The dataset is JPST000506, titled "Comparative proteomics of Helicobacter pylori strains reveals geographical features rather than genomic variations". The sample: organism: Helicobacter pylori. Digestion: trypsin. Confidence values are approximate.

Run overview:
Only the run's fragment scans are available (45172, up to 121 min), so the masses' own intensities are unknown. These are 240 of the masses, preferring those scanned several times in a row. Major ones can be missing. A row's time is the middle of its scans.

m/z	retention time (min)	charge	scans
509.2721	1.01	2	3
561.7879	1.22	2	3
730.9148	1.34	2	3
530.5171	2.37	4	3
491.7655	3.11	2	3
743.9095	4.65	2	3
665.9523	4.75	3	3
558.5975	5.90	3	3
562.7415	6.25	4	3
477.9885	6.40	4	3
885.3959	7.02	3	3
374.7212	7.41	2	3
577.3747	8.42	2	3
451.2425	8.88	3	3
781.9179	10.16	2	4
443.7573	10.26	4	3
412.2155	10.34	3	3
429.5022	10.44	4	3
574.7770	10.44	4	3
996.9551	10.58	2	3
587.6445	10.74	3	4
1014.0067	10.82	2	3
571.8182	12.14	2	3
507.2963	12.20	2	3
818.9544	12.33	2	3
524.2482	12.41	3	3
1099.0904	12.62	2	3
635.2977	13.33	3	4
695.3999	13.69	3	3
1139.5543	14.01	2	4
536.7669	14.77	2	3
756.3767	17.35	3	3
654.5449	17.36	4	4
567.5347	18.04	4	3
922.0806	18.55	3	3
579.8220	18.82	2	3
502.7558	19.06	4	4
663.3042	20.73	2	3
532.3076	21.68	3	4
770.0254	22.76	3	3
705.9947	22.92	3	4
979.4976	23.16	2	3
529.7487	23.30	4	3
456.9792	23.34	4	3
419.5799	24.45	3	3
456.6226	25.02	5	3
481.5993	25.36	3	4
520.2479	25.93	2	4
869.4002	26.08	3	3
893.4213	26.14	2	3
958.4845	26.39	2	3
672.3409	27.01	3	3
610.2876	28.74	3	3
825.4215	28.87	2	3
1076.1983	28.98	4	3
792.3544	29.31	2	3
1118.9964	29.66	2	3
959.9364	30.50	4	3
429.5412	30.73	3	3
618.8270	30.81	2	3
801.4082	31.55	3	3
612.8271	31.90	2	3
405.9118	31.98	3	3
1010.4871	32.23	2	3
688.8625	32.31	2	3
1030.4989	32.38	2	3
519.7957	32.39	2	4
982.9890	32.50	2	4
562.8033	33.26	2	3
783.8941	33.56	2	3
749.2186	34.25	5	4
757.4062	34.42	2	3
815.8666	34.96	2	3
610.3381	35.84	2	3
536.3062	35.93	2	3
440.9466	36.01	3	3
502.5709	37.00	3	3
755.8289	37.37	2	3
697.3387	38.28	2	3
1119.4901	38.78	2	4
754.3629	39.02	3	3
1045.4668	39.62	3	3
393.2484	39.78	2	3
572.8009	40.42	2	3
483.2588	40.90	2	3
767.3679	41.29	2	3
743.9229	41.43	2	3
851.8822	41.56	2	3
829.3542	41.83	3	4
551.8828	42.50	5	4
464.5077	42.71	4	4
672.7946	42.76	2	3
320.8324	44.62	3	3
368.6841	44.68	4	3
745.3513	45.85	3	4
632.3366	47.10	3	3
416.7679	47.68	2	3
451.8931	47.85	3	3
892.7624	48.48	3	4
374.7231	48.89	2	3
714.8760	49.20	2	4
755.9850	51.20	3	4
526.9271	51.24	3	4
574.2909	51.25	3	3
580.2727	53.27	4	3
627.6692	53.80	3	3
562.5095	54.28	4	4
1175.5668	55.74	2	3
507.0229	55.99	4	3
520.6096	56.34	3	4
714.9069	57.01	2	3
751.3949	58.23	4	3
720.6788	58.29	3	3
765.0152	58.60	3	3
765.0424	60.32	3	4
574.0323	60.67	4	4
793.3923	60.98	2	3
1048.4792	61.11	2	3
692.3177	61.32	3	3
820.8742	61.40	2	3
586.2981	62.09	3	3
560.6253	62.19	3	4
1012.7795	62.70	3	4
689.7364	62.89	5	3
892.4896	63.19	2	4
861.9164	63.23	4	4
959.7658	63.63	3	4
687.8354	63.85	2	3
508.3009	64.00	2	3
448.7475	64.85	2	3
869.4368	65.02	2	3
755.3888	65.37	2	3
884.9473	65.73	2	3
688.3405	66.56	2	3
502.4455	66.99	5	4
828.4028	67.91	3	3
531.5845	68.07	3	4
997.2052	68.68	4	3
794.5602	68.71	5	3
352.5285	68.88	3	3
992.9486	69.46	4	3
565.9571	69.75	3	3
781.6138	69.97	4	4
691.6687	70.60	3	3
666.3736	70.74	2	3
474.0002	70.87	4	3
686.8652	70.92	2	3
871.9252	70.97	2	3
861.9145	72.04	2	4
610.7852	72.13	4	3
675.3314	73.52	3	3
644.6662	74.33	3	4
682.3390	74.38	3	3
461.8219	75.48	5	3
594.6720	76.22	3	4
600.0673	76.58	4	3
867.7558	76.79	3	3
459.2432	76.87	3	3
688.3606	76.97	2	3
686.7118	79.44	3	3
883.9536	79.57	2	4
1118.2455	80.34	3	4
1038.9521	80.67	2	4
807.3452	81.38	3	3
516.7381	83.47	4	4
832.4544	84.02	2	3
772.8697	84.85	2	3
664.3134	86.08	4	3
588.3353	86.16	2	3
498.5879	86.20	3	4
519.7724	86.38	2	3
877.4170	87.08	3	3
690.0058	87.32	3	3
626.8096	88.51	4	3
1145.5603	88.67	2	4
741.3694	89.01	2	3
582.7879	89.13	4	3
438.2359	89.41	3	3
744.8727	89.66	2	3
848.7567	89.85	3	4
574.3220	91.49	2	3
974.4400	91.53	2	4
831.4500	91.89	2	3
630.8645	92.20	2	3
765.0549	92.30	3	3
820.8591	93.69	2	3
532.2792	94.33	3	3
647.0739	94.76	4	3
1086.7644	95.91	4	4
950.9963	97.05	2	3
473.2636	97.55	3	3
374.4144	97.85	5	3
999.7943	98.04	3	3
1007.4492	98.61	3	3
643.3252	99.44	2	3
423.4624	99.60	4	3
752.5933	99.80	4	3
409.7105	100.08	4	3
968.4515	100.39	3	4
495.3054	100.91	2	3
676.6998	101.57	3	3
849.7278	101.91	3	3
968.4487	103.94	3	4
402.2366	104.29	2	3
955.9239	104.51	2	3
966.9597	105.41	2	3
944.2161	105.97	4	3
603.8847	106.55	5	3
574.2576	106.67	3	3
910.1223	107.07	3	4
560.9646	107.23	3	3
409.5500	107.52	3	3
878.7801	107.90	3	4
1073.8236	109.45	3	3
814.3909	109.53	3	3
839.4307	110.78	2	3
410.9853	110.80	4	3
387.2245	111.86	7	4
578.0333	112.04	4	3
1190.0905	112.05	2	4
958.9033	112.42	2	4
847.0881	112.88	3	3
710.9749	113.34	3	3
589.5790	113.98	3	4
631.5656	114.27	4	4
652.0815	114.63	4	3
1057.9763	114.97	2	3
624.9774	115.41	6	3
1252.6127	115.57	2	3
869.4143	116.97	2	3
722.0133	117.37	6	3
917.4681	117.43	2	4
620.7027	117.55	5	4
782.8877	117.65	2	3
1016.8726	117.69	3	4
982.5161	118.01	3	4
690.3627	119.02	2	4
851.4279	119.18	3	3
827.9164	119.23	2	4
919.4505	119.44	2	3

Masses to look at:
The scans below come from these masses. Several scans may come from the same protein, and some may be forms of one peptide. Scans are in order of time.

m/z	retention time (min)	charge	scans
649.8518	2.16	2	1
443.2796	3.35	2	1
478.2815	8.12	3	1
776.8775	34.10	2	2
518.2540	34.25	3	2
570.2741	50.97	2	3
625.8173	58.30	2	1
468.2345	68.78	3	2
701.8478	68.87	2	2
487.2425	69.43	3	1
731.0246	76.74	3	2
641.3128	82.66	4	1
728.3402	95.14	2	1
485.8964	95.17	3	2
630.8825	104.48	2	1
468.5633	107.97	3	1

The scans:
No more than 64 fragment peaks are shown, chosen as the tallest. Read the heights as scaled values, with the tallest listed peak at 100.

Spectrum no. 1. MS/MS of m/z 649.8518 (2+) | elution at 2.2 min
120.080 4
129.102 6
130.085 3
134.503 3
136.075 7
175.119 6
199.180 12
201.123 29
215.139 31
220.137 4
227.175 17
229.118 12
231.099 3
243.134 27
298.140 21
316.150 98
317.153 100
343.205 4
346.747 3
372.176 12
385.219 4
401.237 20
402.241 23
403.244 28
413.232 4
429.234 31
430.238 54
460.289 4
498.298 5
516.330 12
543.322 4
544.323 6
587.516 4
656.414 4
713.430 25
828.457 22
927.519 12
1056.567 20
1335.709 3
Call: IEEVDGPVSVVR
Chance of being right: 99%
Other candidates: none
From: Efflux RND transporter permease subunit (RGC53_04140, A0AAW8XHC4)
Interpreted peaks: 175.119 y1, 460.289 y4, 656.414 y6, 713.430 y7, 828.457 y8, 927.519 y9, 1056.567 y10, 243.134 b2, 372.176 b3, 215.139 a2

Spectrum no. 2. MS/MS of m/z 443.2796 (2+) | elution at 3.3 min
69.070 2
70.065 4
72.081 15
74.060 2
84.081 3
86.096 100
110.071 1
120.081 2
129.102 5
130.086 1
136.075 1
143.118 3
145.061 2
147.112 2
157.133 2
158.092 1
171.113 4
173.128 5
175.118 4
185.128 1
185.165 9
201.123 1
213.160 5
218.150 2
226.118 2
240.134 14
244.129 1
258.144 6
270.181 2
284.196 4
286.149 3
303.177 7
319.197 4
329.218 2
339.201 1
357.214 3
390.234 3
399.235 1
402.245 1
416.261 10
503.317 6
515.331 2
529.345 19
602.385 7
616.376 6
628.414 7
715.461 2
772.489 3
Call: unknown

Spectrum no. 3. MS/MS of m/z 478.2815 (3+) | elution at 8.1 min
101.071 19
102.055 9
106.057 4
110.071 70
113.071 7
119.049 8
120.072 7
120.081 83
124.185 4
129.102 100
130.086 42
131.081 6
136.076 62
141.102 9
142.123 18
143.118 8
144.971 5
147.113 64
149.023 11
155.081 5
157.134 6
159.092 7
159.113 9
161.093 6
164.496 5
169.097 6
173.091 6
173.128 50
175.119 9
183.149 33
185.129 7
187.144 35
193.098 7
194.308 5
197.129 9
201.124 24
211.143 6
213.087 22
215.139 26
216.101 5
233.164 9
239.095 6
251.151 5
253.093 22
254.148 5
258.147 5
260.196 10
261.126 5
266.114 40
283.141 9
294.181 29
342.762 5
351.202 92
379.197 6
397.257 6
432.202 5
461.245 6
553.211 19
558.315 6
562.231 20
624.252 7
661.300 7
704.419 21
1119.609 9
Call: ITVSTNLGHLHIK
Chance of being right: 99%
Other candidates: none
From: Efflux RND transporter permease subunit (RGC53_04140, A0AAW8XHC4)
Interpreted peaks: 147.113 y1, 260.196 y2, 397.257 y3, 704.419 y6, 215.139 b2, 129.102 y1-H2O, 130.086 y1-NH3, 197.129 b2-H2O, 187.144 a2, 110.071 immonium H

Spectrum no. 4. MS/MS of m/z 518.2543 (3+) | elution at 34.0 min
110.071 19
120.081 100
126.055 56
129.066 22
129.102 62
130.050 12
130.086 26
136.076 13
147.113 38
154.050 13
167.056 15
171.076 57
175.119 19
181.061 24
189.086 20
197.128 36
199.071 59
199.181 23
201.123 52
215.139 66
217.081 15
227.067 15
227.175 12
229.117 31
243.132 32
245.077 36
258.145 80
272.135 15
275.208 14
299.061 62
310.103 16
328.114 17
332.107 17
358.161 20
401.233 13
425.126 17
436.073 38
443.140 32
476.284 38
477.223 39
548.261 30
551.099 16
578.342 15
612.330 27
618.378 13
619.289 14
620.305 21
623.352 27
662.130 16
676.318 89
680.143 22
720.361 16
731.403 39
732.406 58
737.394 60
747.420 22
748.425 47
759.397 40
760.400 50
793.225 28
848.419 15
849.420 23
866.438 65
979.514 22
Call: ESEDLLENFSNKK
Chance of being right: 99%
Other candidates: none
From: Sensor histidine kinase FlgS (flgS, O25026)
Interpreted peaks: 147.113 y1, 275.208 y2, 476.284 y4, 623.352 y5, 737.394 y6, 866.438 y7, 979.514 y8, 217.081 b2, 129.102 y1-H2O, 130.086 y1-NH3, 720.361 y6-NH3, 848.419 y7-H2O, 849.420 y7-NH3, 199.071 b2-H2O, 328.114 b3-H2O, 443.140 b4-H2O, 189.086 a2, 332.107 internal SED, 358.161 internal EDL, 120.081 immonium F

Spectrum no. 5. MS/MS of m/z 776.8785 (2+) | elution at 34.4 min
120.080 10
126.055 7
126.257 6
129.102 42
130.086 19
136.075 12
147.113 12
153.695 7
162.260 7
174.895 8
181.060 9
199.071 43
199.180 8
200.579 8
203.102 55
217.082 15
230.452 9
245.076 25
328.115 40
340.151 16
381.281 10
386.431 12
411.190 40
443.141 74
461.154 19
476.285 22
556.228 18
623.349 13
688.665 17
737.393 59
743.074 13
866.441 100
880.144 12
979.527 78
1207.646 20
Same neutral mass as scan 4, in a different charge state and at about the same time. The peaks in common include that scan's b2, y1, y4, y5, y6, y7 and y8.
Call: ESEDLLENFSNKK
Chance of being right: 99%
Other candidates: none
From: Sensor histidine kinase FlgS (flgS, O25026)
Interpreted peaks: 147.113 y1, 476.285 y4, 623.349 y5, 737.393 y6, 866.441 y7, 979.527 y8, 1207.646 y10, 217.082 b2, 461.154 b4, 129.102 y1-H2O, 130.086 y1-NH3, 199.071 b2-H2O, 328.115 b3-H2O, 443.141 b4-H2O, 556.228 b5-H2O, 245.076 internal ED, 120.080 immonium F

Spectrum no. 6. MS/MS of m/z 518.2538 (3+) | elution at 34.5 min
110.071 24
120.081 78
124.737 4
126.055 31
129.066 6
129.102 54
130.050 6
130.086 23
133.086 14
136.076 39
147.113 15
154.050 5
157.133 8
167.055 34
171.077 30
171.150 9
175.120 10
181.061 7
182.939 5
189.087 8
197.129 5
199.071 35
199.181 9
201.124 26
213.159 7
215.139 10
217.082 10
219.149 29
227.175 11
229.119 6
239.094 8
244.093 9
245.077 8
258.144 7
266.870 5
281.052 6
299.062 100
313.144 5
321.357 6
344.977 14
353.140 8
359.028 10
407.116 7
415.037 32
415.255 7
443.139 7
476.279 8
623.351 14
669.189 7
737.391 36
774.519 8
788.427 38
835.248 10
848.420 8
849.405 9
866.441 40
The same precursor as scan 4. Recurring here: scan 4's b2, y1, y4, y5, y6 and y7.
Call: ESEDLLENFSNKK
Chance of being right: 99%
Other candidates: none
From: Sensor histidine kinase FlgS (flgS, O25026)
Interpreted peaks: 147.113 y1, 476.279 y4, 623.351 y5, 737.391 y6, 866.441 y7, 217.082 b2, 129.102 y1-H2O, 130.086 y1-NH3, 848.420 y7-H2O, 849.405 y7-NH3, 199.071 b2-H2O, 443.139 b4-H2O, 189.087 a2, 120.081 immonium F

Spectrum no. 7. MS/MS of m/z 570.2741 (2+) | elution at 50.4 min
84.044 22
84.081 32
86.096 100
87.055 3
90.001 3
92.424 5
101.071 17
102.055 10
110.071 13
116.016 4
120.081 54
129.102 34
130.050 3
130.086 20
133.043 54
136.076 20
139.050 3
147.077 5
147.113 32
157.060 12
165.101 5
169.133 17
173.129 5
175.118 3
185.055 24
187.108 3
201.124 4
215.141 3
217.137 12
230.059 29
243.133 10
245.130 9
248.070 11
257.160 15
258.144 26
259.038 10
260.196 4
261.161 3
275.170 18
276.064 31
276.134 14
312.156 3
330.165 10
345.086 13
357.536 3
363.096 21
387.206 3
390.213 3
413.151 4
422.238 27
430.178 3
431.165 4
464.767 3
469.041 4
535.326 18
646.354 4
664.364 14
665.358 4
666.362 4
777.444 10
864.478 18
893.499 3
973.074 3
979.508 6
Call: C[Carbamidomethyl]DSLELFQK
Chance of being right: 99%
Other candidates: none
From: Uncharacterized protein (HK440_03110, A0AAE7ANM3)
Interpreted peaks: 147.113 y1, 275.170 y2, 422.238 y3, 535.326 y4, 664.364 y5, 777.444 y6, 864.478 y7, 979.508 y8, 276.064 b2, 363.096 b3, 129.102 y1-H2O, 130.086 y1-NH3, 257.160 y2-H2O, 258.144 y2-NH3, 646.354 y5-H2O, 345.086 b3-H2O, 133.043 a1, 248.070 a2, 173.129 internal SL-CO, 201.124 internal SL, 215.141 internal LE-CO, 243.133 internal LE, 261.161 internal LF, 276.134 internal FQ, 312.156 internal SLE-H2O, 330.165 internal SLE, 84.044 immonium E-H2O, 84.081 immonium K-NH3, 86.096 immonium L/I, 101.071 immonium Q, 102.055 immonium E, 120.081 immonium F

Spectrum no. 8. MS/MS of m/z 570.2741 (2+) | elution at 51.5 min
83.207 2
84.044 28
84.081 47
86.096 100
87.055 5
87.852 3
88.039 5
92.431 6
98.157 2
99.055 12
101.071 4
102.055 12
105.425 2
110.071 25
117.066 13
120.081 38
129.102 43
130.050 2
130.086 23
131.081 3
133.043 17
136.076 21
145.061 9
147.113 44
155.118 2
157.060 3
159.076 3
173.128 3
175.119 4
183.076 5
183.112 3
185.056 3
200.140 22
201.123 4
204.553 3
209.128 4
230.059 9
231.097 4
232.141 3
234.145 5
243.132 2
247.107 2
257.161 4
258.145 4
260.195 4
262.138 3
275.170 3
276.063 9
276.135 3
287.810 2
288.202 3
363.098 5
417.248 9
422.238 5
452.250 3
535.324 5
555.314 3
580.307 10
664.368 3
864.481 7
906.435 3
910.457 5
Same precursor as scan 7. The peaks in common include that scan's b2, b3, y1, y2, y3, y4, y5 and y7.
Call: C[Carbamidomethyl]DSLELFQK
Chance of being right: 99%
Other candidates: none
From: Uncharacterized protein (HK440_03110, A0AAE7ANM3)
Interpreted peaks: 147.113 y1, 275.170 y2, 422.238 y3, 535.324 y4, 664.368 y5, 864.481 y7, 276.063 b2, 363.098 b3, 129.102 y1-H2O, 130.086 y1-NH3, 257.161 y2-H2O, 258.145 y2-NH3, 133.043 a1, 173.128 internal SL-CO, 183.112 internal SL-H2O, 201.123 internal SL, 243.132 internal LE, 276.135 internal FQ, 84.044 immonium E-H2O, 84.081 immonium K-NH3, 86.096 immonium L/I, 88.039 immonium D, 101.071 immonium Q, 102.055 immonium E, 120.081 immonium F

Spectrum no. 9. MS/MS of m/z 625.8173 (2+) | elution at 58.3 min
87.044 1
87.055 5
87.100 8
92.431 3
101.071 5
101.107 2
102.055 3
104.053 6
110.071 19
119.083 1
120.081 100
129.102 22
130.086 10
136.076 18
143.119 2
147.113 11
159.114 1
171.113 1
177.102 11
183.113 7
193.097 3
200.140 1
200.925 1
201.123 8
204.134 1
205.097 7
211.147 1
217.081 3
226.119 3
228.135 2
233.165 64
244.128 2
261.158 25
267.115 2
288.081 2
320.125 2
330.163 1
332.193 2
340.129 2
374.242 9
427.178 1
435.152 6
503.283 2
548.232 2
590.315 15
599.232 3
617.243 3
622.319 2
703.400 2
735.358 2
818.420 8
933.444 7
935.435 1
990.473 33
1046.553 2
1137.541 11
Call: IFGDDISELNK
Chance of being right: 99%
Other candidates: none
From: Efflux RND transporter permease subunit (RGC53_04140, A0AAW8XHC4)
Interpreted peaks: 147.113 y1, 374.242 y3, 503.283 y4, 590.315 y5, 703.400 y6, 818.420 y7, 933.444 y8, 1137.541 y10, 261.158 b2, 548.232 b5, 990.473 b9, 129.102 y1-H2O, 130.086 y1-NH3, 244.128 y2-NH3, 233.165 a2, 177.102 internal FG-CO, 183.113 internal IS-H2O, 200.140 internal LN-CO, 201.123 internal IS, 205.097 internal FG, 217.081 internal SE, 228.135 internal LN, 288.081 internal GDD, 320.125 internal FGD, 330.163 internal ISE, 435.152 internal FGDD, 87.055 immonium N, 101.107 immonium K, 102.055 immonium E, 120.081 immonium F

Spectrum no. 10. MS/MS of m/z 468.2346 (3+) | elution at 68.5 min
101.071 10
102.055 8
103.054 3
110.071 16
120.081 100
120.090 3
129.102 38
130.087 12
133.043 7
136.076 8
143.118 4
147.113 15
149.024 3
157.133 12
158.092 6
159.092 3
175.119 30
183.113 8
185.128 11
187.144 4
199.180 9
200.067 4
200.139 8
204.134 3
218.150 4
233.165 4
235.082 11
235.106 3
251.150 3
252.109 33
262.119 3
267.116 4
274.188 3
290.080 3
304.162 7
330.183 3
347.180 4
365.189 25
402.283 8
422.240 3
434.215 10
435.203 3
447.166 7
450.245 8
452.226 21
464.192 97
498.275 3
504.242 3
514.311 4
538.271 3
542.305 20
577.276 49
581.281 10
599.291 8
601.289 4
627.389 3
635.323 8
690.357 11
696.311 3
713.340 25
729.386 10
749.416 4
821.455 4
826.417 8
Call: NHLSFNLLC[Carbamidomethyl]ER
Chance of being right: 99%
Other candidates: none
From: Uncharacterized protein (HK440_03110, A0AAE7ANM3)
Interpreted peaks: 175.119 y1, 304.162 y2, 464.192 y3, 577.276 y4, 690.357 y5, 252.109 b2, 365.189 b3, 452.226 b4, 599.291 b5, 713.340 b6, 826.417 b7, 158.092 y1-NH3, 447.166 y3-NH3, 235.082 b2-NH3, 347.180 b3-H2O, 434.215 b4-H2O, 435.203 b4-NH3, 581.281 b5-H2O, 696.311 b6-NH3, 235.106 internal SF, 251.150 internal HL, 262.119 internal FN, 290.080 internal C[Carbamidomethyl]E, 102.055 immonium E, 110.071 immonium H, 120.081 immonium F, 133.043 immonium C(cam)

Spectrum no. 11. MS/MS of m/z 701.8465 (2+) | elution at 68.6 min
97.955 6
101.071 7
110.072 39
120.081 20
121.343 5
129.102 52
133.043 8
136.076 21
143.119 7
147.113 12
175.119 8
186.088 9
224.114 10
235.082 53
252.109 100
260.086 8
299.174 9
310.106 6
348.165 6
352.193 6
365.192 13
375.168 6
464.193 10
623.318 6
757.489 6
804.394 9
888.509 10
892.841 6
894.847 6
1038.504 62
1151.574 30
Same neutral mass as scan 10, at another charge and at about the same time. Recurring here: that scan's b2, b3, y1 and y3.
Call: NHLSFNLLC[Carbamidomethyl]ER
Chance of being right: 99%
Other candidates: none
From: Uncharacterized protein (HK440_03110, A0AAE7ANM3)
Interpreted peaks: 175.119 y1, 464.193 y3, 1038.504 y8, 252.109 b2, 365.192 b3, 235.082 b2-NH3, 348.165 b3-NH3, 224.114 a2, 110.072 immonium H, 120.081 immonium F, 133.043 immonium C(cam)

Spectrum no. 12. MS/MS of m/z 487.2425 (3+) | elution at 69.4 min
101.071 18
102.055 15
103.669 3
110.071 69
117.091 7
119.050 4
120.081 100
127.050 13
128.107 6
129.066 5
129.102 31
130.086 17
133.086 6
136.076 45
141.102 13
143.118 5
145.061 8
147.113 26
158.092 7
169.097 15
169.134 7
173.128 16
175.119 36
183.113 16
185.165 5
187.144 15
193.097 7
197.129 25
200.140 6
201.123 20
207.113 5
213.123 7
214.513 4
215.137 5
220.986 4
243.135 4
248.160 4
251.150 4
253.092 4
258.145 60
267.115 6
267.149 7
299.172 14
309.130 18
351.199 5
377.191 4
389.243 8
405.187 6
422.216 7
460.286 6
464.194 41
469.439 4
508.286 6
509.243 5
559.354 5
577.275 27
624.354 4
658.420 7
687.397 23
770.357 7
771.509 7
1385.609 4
Call: NH[Carbamidomethyl]LSFNLLC[Carbamidomethyl]ER
Chance of being right: 40%
Other candidates: [Carbamidomethyl]-NHLSFNLLC[Carbamidomethyl]ER [30%]
From: Uncharacterized protein (HK440_03110, A0AAE7ANM3), if the peptide is right
Interpreted peaks (first sequence): 175.119 y1, 464.194 y3, 577.275 y4, 309.130 b2, 422.216 b3, 509.243 b4, 770.357 b6, 158.092 y1-NH3, 405.187 b3-NH3, 102.055 immonium E, 110.071 immonium H, 120.081 immonium F

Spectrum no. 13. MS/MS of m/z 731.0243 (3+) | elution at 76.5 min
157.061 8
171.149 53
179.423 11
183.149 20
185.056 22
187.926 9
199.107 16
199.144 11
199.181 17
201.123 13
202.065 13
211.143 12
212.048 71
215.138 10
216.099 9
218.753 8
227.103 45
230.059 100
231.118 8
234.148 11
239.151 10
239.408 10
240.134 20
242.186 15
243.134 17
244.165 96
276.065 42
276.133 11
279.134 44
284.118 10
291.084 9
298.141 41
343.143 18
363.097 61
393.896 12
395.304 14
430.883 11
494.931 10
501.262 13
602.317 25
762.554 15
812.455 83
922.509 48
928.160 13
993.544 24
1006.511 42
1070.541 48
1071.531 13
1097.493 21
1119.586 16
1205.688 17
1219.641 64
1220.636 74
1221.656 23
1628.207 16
Call: C[Carbamidomethyl]DSLELFQKEEPITQEPK
Chance of being right: 90%
Other candidates: none
From: Uncharacterized protein (HK440_03110, A0AAE7ANM3)
Interpreted peaks: 244.165 y2, 501.262 y4, 602.317 y5, 812.455 y7, 1070.541 y9, 276.065 b2, 363.097 b3

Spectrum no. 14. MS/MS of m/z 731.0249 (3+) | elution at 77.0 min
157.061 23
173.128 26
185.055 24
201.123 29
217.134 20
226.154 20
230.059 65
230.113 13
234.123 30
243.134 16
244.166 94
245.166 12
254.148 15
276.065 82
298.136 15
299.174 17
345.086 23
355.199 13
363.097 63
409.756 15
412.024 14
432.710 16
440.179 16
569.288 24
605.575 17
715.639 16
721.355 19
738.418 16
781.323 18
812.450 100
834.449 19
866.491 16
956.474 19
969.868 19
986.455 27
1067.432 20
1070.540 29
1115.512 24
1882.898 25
The same precursor as scan 13. Recurring here: scan 13's b2, b3, y2, y7 and y9.
Call: C[Carbamidomethyl]DSLELFQKEEPITQEPK
Chance of being right: 90%
Other candidates: none
From: Uncharacterized protein (HK440_03110, A0AAE7ANM3)
Interpreted peaks: 244.166 y2, 812.450 y7, 1070.540 y9, 276.065 b2, 363.097 b3, 226.154 y2-H2O, 355.199 y3-H2O, 345.086 b3-H2O, 569.288 internal PITQE

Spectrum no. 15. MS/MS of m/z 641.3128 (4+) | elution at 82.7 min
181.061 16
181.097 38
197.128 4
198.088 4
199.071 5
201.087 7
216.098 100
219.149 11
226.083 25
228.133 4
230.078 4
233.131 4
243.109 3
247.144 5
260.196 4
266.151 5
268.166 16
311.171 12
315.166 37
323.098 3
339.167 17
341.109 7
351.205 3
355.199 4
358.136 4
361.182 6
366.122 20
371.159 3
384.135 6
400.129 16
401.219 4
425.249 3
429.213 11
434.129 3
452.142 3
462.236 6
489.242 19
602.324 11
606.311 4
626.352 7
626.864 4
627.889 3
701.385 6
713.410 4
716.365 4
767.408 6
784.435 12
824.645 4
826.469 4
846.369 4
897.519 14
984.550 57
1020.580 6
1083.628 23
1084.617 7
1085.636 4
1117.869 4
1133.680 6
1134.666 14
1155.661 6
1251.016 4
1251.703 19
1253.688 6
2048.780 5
Call: no peptide assigned

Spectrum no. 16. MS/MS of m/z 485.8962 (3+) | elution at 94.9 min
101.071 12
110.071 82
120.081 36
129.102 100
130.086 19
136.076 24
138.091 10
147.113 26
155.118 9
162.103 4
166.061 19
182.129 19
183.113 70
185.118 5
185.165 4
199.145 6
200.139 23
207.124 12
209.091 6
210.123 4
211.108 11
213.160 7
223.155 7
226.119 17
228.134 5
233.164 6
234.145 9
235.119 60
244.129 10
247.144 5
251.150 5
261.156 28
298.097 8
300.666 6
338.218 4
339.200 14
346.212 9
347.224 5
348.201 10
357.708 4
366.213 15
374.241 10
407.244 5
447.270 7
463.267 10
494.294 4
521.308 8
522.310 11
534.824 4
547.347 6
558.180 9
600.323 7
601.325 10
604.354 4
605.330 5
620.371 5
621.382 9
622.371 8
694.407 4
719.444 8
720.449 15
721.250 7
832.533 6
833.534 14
Call: HC[Carbamidomethyl]MEYLQFLSK
Chance of being right: 99%
Other candidates: none
From: a variant or close relative of Uncharacterized protein (HK440_03110, A0AAE7ANM3)
Interpreted peaks: 147.113 y1, 234.145 y2, 494.294 y4, 298.097 b2, 558.180 b4, 129.102 y1-H2O, 130.086 y1-NH3, 605.330 y5-NH3, 101.071 immonium Q, 110.071 immonium H, 120.081 immonium F, 136.076 immonium Y

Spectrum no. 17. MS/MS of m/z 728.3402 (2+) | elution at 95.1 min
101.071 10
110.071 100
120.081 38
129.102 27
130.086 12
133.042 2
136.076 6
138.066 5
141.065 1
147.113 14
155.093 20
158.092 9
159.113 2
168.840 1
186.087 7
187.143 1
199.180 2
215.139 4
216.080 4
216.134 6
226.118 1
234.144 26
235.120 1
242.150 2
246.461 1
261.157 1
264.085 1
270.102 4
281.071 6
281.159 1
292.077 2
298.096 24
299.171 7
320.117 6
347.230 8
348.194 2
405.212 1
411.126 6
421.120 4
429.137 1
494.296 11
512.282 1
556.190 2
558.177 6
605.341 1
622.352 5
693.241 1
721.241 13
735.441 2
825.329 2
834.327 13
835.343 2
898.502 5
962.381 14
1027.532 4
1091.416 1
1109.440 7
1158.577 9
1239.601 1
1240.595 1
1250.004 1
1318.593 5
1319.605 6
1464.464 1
The same neutral mass as scan 16, at another charge and at about the same time. Shared peaks include scan 16's b2, b4, y1, y2 and y4.
Call: HC[Carbamidomethyl]MEYLQFLSK
Chance of being right: 99%
Other candidates: none
From: a variant or close relative of Uncharacterized protein (HK440_03110, A0AAE7ANM3)
Interpreted peaks: 147.113 y1, 234.144 y2, 347.230 y3, 494.296 y4, 622.352 y5, 735.441 y6, 898.502 y7, 1027.532 y8, 1158.577 y9, 1318.593 y10, 298.096 b2, 429.137 b3, 558.177 b4, 721.241 b5, 834.327 b6, 962.381 b7, 1109.440 b8, 129.102 y1-H2O, 130.086 y1-NH3, 216.134 y2-H2O, 411.126 b3-H2O, 270.102 a2, 242.150 internal LQ, 261.157 internal FL, 264.085 internal C[Carbamidomethyl]M-CO, 292.077 internal C[Carbamidomethyl]M, 405.212 internal YLQ, 421.120 internal C[Carbamidomethyl]ME, 101.071 immonium Q, 110.071 immonium H, 120.081 immonium F, 133.042 immonium C(cam), 136.076 immonium Y, 1319.605 y10 isotope

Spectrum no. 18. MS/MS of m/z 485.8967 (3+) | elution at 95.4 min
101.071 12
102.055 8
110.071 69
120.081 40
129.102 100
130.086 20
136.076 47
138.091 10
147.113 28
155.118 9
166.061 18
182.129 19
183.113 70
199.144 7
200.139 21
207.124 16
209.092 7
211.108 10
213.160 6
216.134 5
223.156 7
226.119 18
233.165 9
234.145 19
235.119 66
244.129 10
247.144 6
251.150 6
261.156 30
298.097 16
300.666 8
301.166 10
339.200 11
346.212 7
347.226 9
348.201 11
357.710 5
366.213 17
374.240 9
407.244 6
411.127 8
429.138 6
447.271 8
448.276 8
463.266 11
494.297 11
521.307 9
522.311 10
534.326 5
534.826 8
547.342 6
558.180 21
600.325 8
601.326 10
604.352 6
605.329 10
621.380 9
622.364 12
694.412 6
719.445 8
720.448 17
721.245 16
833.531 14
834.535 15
Same precursor as scan 16. Shared peaks include that scan's b2, b4, y1, y2 and y4.
Call: HC[Carbamidomethyl]MEYLQFLSK
Chance of being right: 99%
Other candidates: none
From: a variant or close relative of Uncharacterized protein (HK440_03110, A0AAE7ANM3)
Interpreted peaks: 147.113 y1, 234.145 y2, 347.226 y3, 494.297 y4, 298.097 b2, 429.138 b3, 558.180 b4, 721.245 b5, 129.102 y1-H2O, 130.086 y1-NH3, 216.134 y2-H2O, 604.352 y5-H2O, 605.329 y5-NH3, 411.127 b3-H2O, 101.071 immonium Q, 102.055 immonium E, 110.071 immonium H, 120.081 immonium F, 136.076 immonium Y

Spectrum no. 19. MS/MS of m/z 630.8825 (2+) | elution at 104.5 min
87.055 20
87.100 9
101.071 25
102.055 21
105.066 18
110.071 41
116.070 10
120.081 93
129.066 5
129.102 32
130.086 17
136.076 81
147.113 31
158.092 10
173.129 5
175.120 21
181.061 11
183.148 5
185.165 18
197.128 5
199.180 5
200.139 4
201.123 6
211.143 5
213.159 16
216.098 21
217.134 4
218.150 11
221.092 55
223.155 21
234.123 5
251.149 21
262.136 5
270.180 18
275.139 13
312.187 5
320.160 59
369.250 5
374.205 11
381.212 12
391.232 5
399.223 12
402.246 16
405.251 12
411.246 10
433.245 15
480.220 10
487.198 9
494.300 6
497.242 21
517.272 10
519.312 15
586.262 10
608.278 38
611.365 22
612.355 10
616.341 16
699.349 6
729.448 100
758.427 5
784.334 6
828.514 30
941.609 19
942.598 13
Call: YGVLVPITSIAK
Chance of being right: 99%
Other candidates: none
From: Efflux RND transporter permease subunit (RGC53_04140, A0AAW8XHC4)
Interpreted peaks: 147.113 y1, 218.150 y2, 519.312 y5, 729.448 y7, 828.514 y8, 941.609 y9, 221.092 b2, 320.160 b3, 433.245 b4, 129.102 y1-H2O, 130.086 y1-NH3, 200.139 y2-H2O, 201.123 y2-NH3, 405.251 a4, 270.180 internal GVL, 369.250 internal GVLV, 399.223 internal PITS, 136.076 immonium Y

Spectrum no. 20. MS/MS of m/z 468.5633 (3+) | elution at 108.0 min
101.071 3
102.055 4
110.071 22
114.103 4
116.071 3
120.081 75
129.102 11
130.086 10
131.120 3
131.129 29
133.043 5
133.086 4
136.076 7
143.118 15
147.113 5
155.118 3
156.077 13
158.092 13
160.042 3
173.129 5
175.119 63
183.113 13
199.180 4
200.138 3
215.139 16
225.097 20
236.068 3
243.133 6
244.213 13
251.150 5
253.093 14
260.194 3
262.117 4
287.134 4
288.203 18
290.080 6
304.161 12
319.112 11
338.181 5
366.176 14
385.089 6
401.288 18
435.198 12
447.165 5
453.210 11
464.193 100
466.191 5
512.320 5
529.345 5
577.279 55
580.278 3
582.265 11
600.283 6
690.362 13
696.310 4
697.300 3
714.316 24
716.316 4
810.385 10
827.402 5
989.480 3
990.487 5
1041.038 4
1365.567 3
Compared with scan 10, the neutral mass is about 0.99 Da heavier. Shared peaks include that scan's y1, y2, y3, y4 and y5. Moved by the same mass: that scan's b2 to 253.093, b3 to 366.176, b4 to 453.210, b5 to 600.283, b6 to 714.316.
Call: N[Deamidated]HLSFNLLC[Carbamidomethyl]ER
Chance of being right: 99%
Other candidates: none
From: Uncharacterized protein (HK440_03110, A0AAE7ANM3)
Interpreted peaks: 175.119 y1, 304.161 y2, 464.193 y3, 577.279 y4, 690.362 y5, 253.093 b2, 366.176 b3, 453.210 b4, 600.283 b5, 714.316 b6, 827.402 b7, 158.092 y1-NH3, 287.134 y2-NH3, 447.165 y3-NH3, 236.068 b2-NH3, 435.198 b4-H2O, 582.265 b5-H2O, 696.310 b6-H2O, 697.300 b6-NH3, 810.385 b7-NH3, 225.097 a2, 338.181 a3, 251.150 internal HL, 262.117 internal FN, 290.080 internal C[Carbamidomethyl]E, 102.055 immonium E, 110.071 immonium H, 120.081 immonium F, 133.043 immonium C(cam)

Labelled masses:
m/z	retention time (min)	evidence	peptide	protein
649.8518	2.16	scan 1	IEEVDGPVSVVR	Efflux RND transporter permease subunit (A0AAW8XHC4)
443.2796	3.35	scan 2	unknown	-
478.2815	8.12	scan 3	ITVSTNLGHLHIK	Efflux RND transporter permease subunit (A0AAW8XHC4)
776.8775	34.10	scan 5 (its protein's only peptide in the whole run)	ESEDLLENFSNKK	flgS (rests on one peptide)
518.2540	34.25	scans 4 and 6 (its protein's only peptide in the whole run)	ESEDLLENFSNKK	flgS (rests on one peptide)
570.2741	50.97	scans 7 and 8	C[Carbamidomethyl]DSLELFQK	Uncharacterized protein (A0AAE7ANM3)
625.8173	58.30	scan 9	IFGDDISELNK	Efflux RND transporter permease subunit (A0AAW8XHC4)
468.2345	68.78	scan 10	NHLSFNLLC[Carbamidomethyl]ER	Uncharacterized protein (A0AAE7ANM3)
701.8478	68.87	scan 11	NHLSFNLLC[Carbamidomethyl]ER	Uncharacterized protein (A0AAE7ANM3)
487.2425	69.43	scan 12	NH[Carbamidomethyl]LSFNLLC[Carbamidomethyl]ER (only a guess)	Uncharacterized protein (A0AAE7ANM3), if the peptide is right
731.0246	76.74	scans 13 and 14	C[Carbamidomethyl]DSLELFQKEEPITQEPK	Uncharacterized protein (A0AAE7ANM3)
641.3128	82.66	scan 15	unknown	-
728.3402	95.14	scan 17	HC[Carbamidomethyl]MEYLQFLSK	a variant or close relative of Uncharacterized protein (A0AAE7ANM3)
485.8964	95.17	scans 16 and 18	HC[Carbamidomethyl]MEYLQFLSK	a variant or close relative of Uncharacterized protein (A0AAE7ANM3)
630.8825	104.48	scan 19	YGVLVPITSIAK	Efflux RND transporter permease subunit (A0AAW8XHC4)
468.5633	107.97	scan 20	N[Deamidated]HLSFNLLC[Carbamidomethyl]ER	Uncharacterized protein (A0AAE7ANM3)

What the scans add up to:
- Scans 1, 3, 9 and 19: 4 peptides of Efflux RND transporter permease subunit (RGC53_04140, A0AAW8XHC4). These scans cover residues 243-255, 670-680 and 777-800 of its 1019 residues.
- Scans 7, 8, 10, 11, 13, 14, 16, 17, 18 and 20: 4 peptides of Uncharacterized protein (HK440_03110, A0AAE7ANM3) or of its close relatives. Scan 12 may belong here too.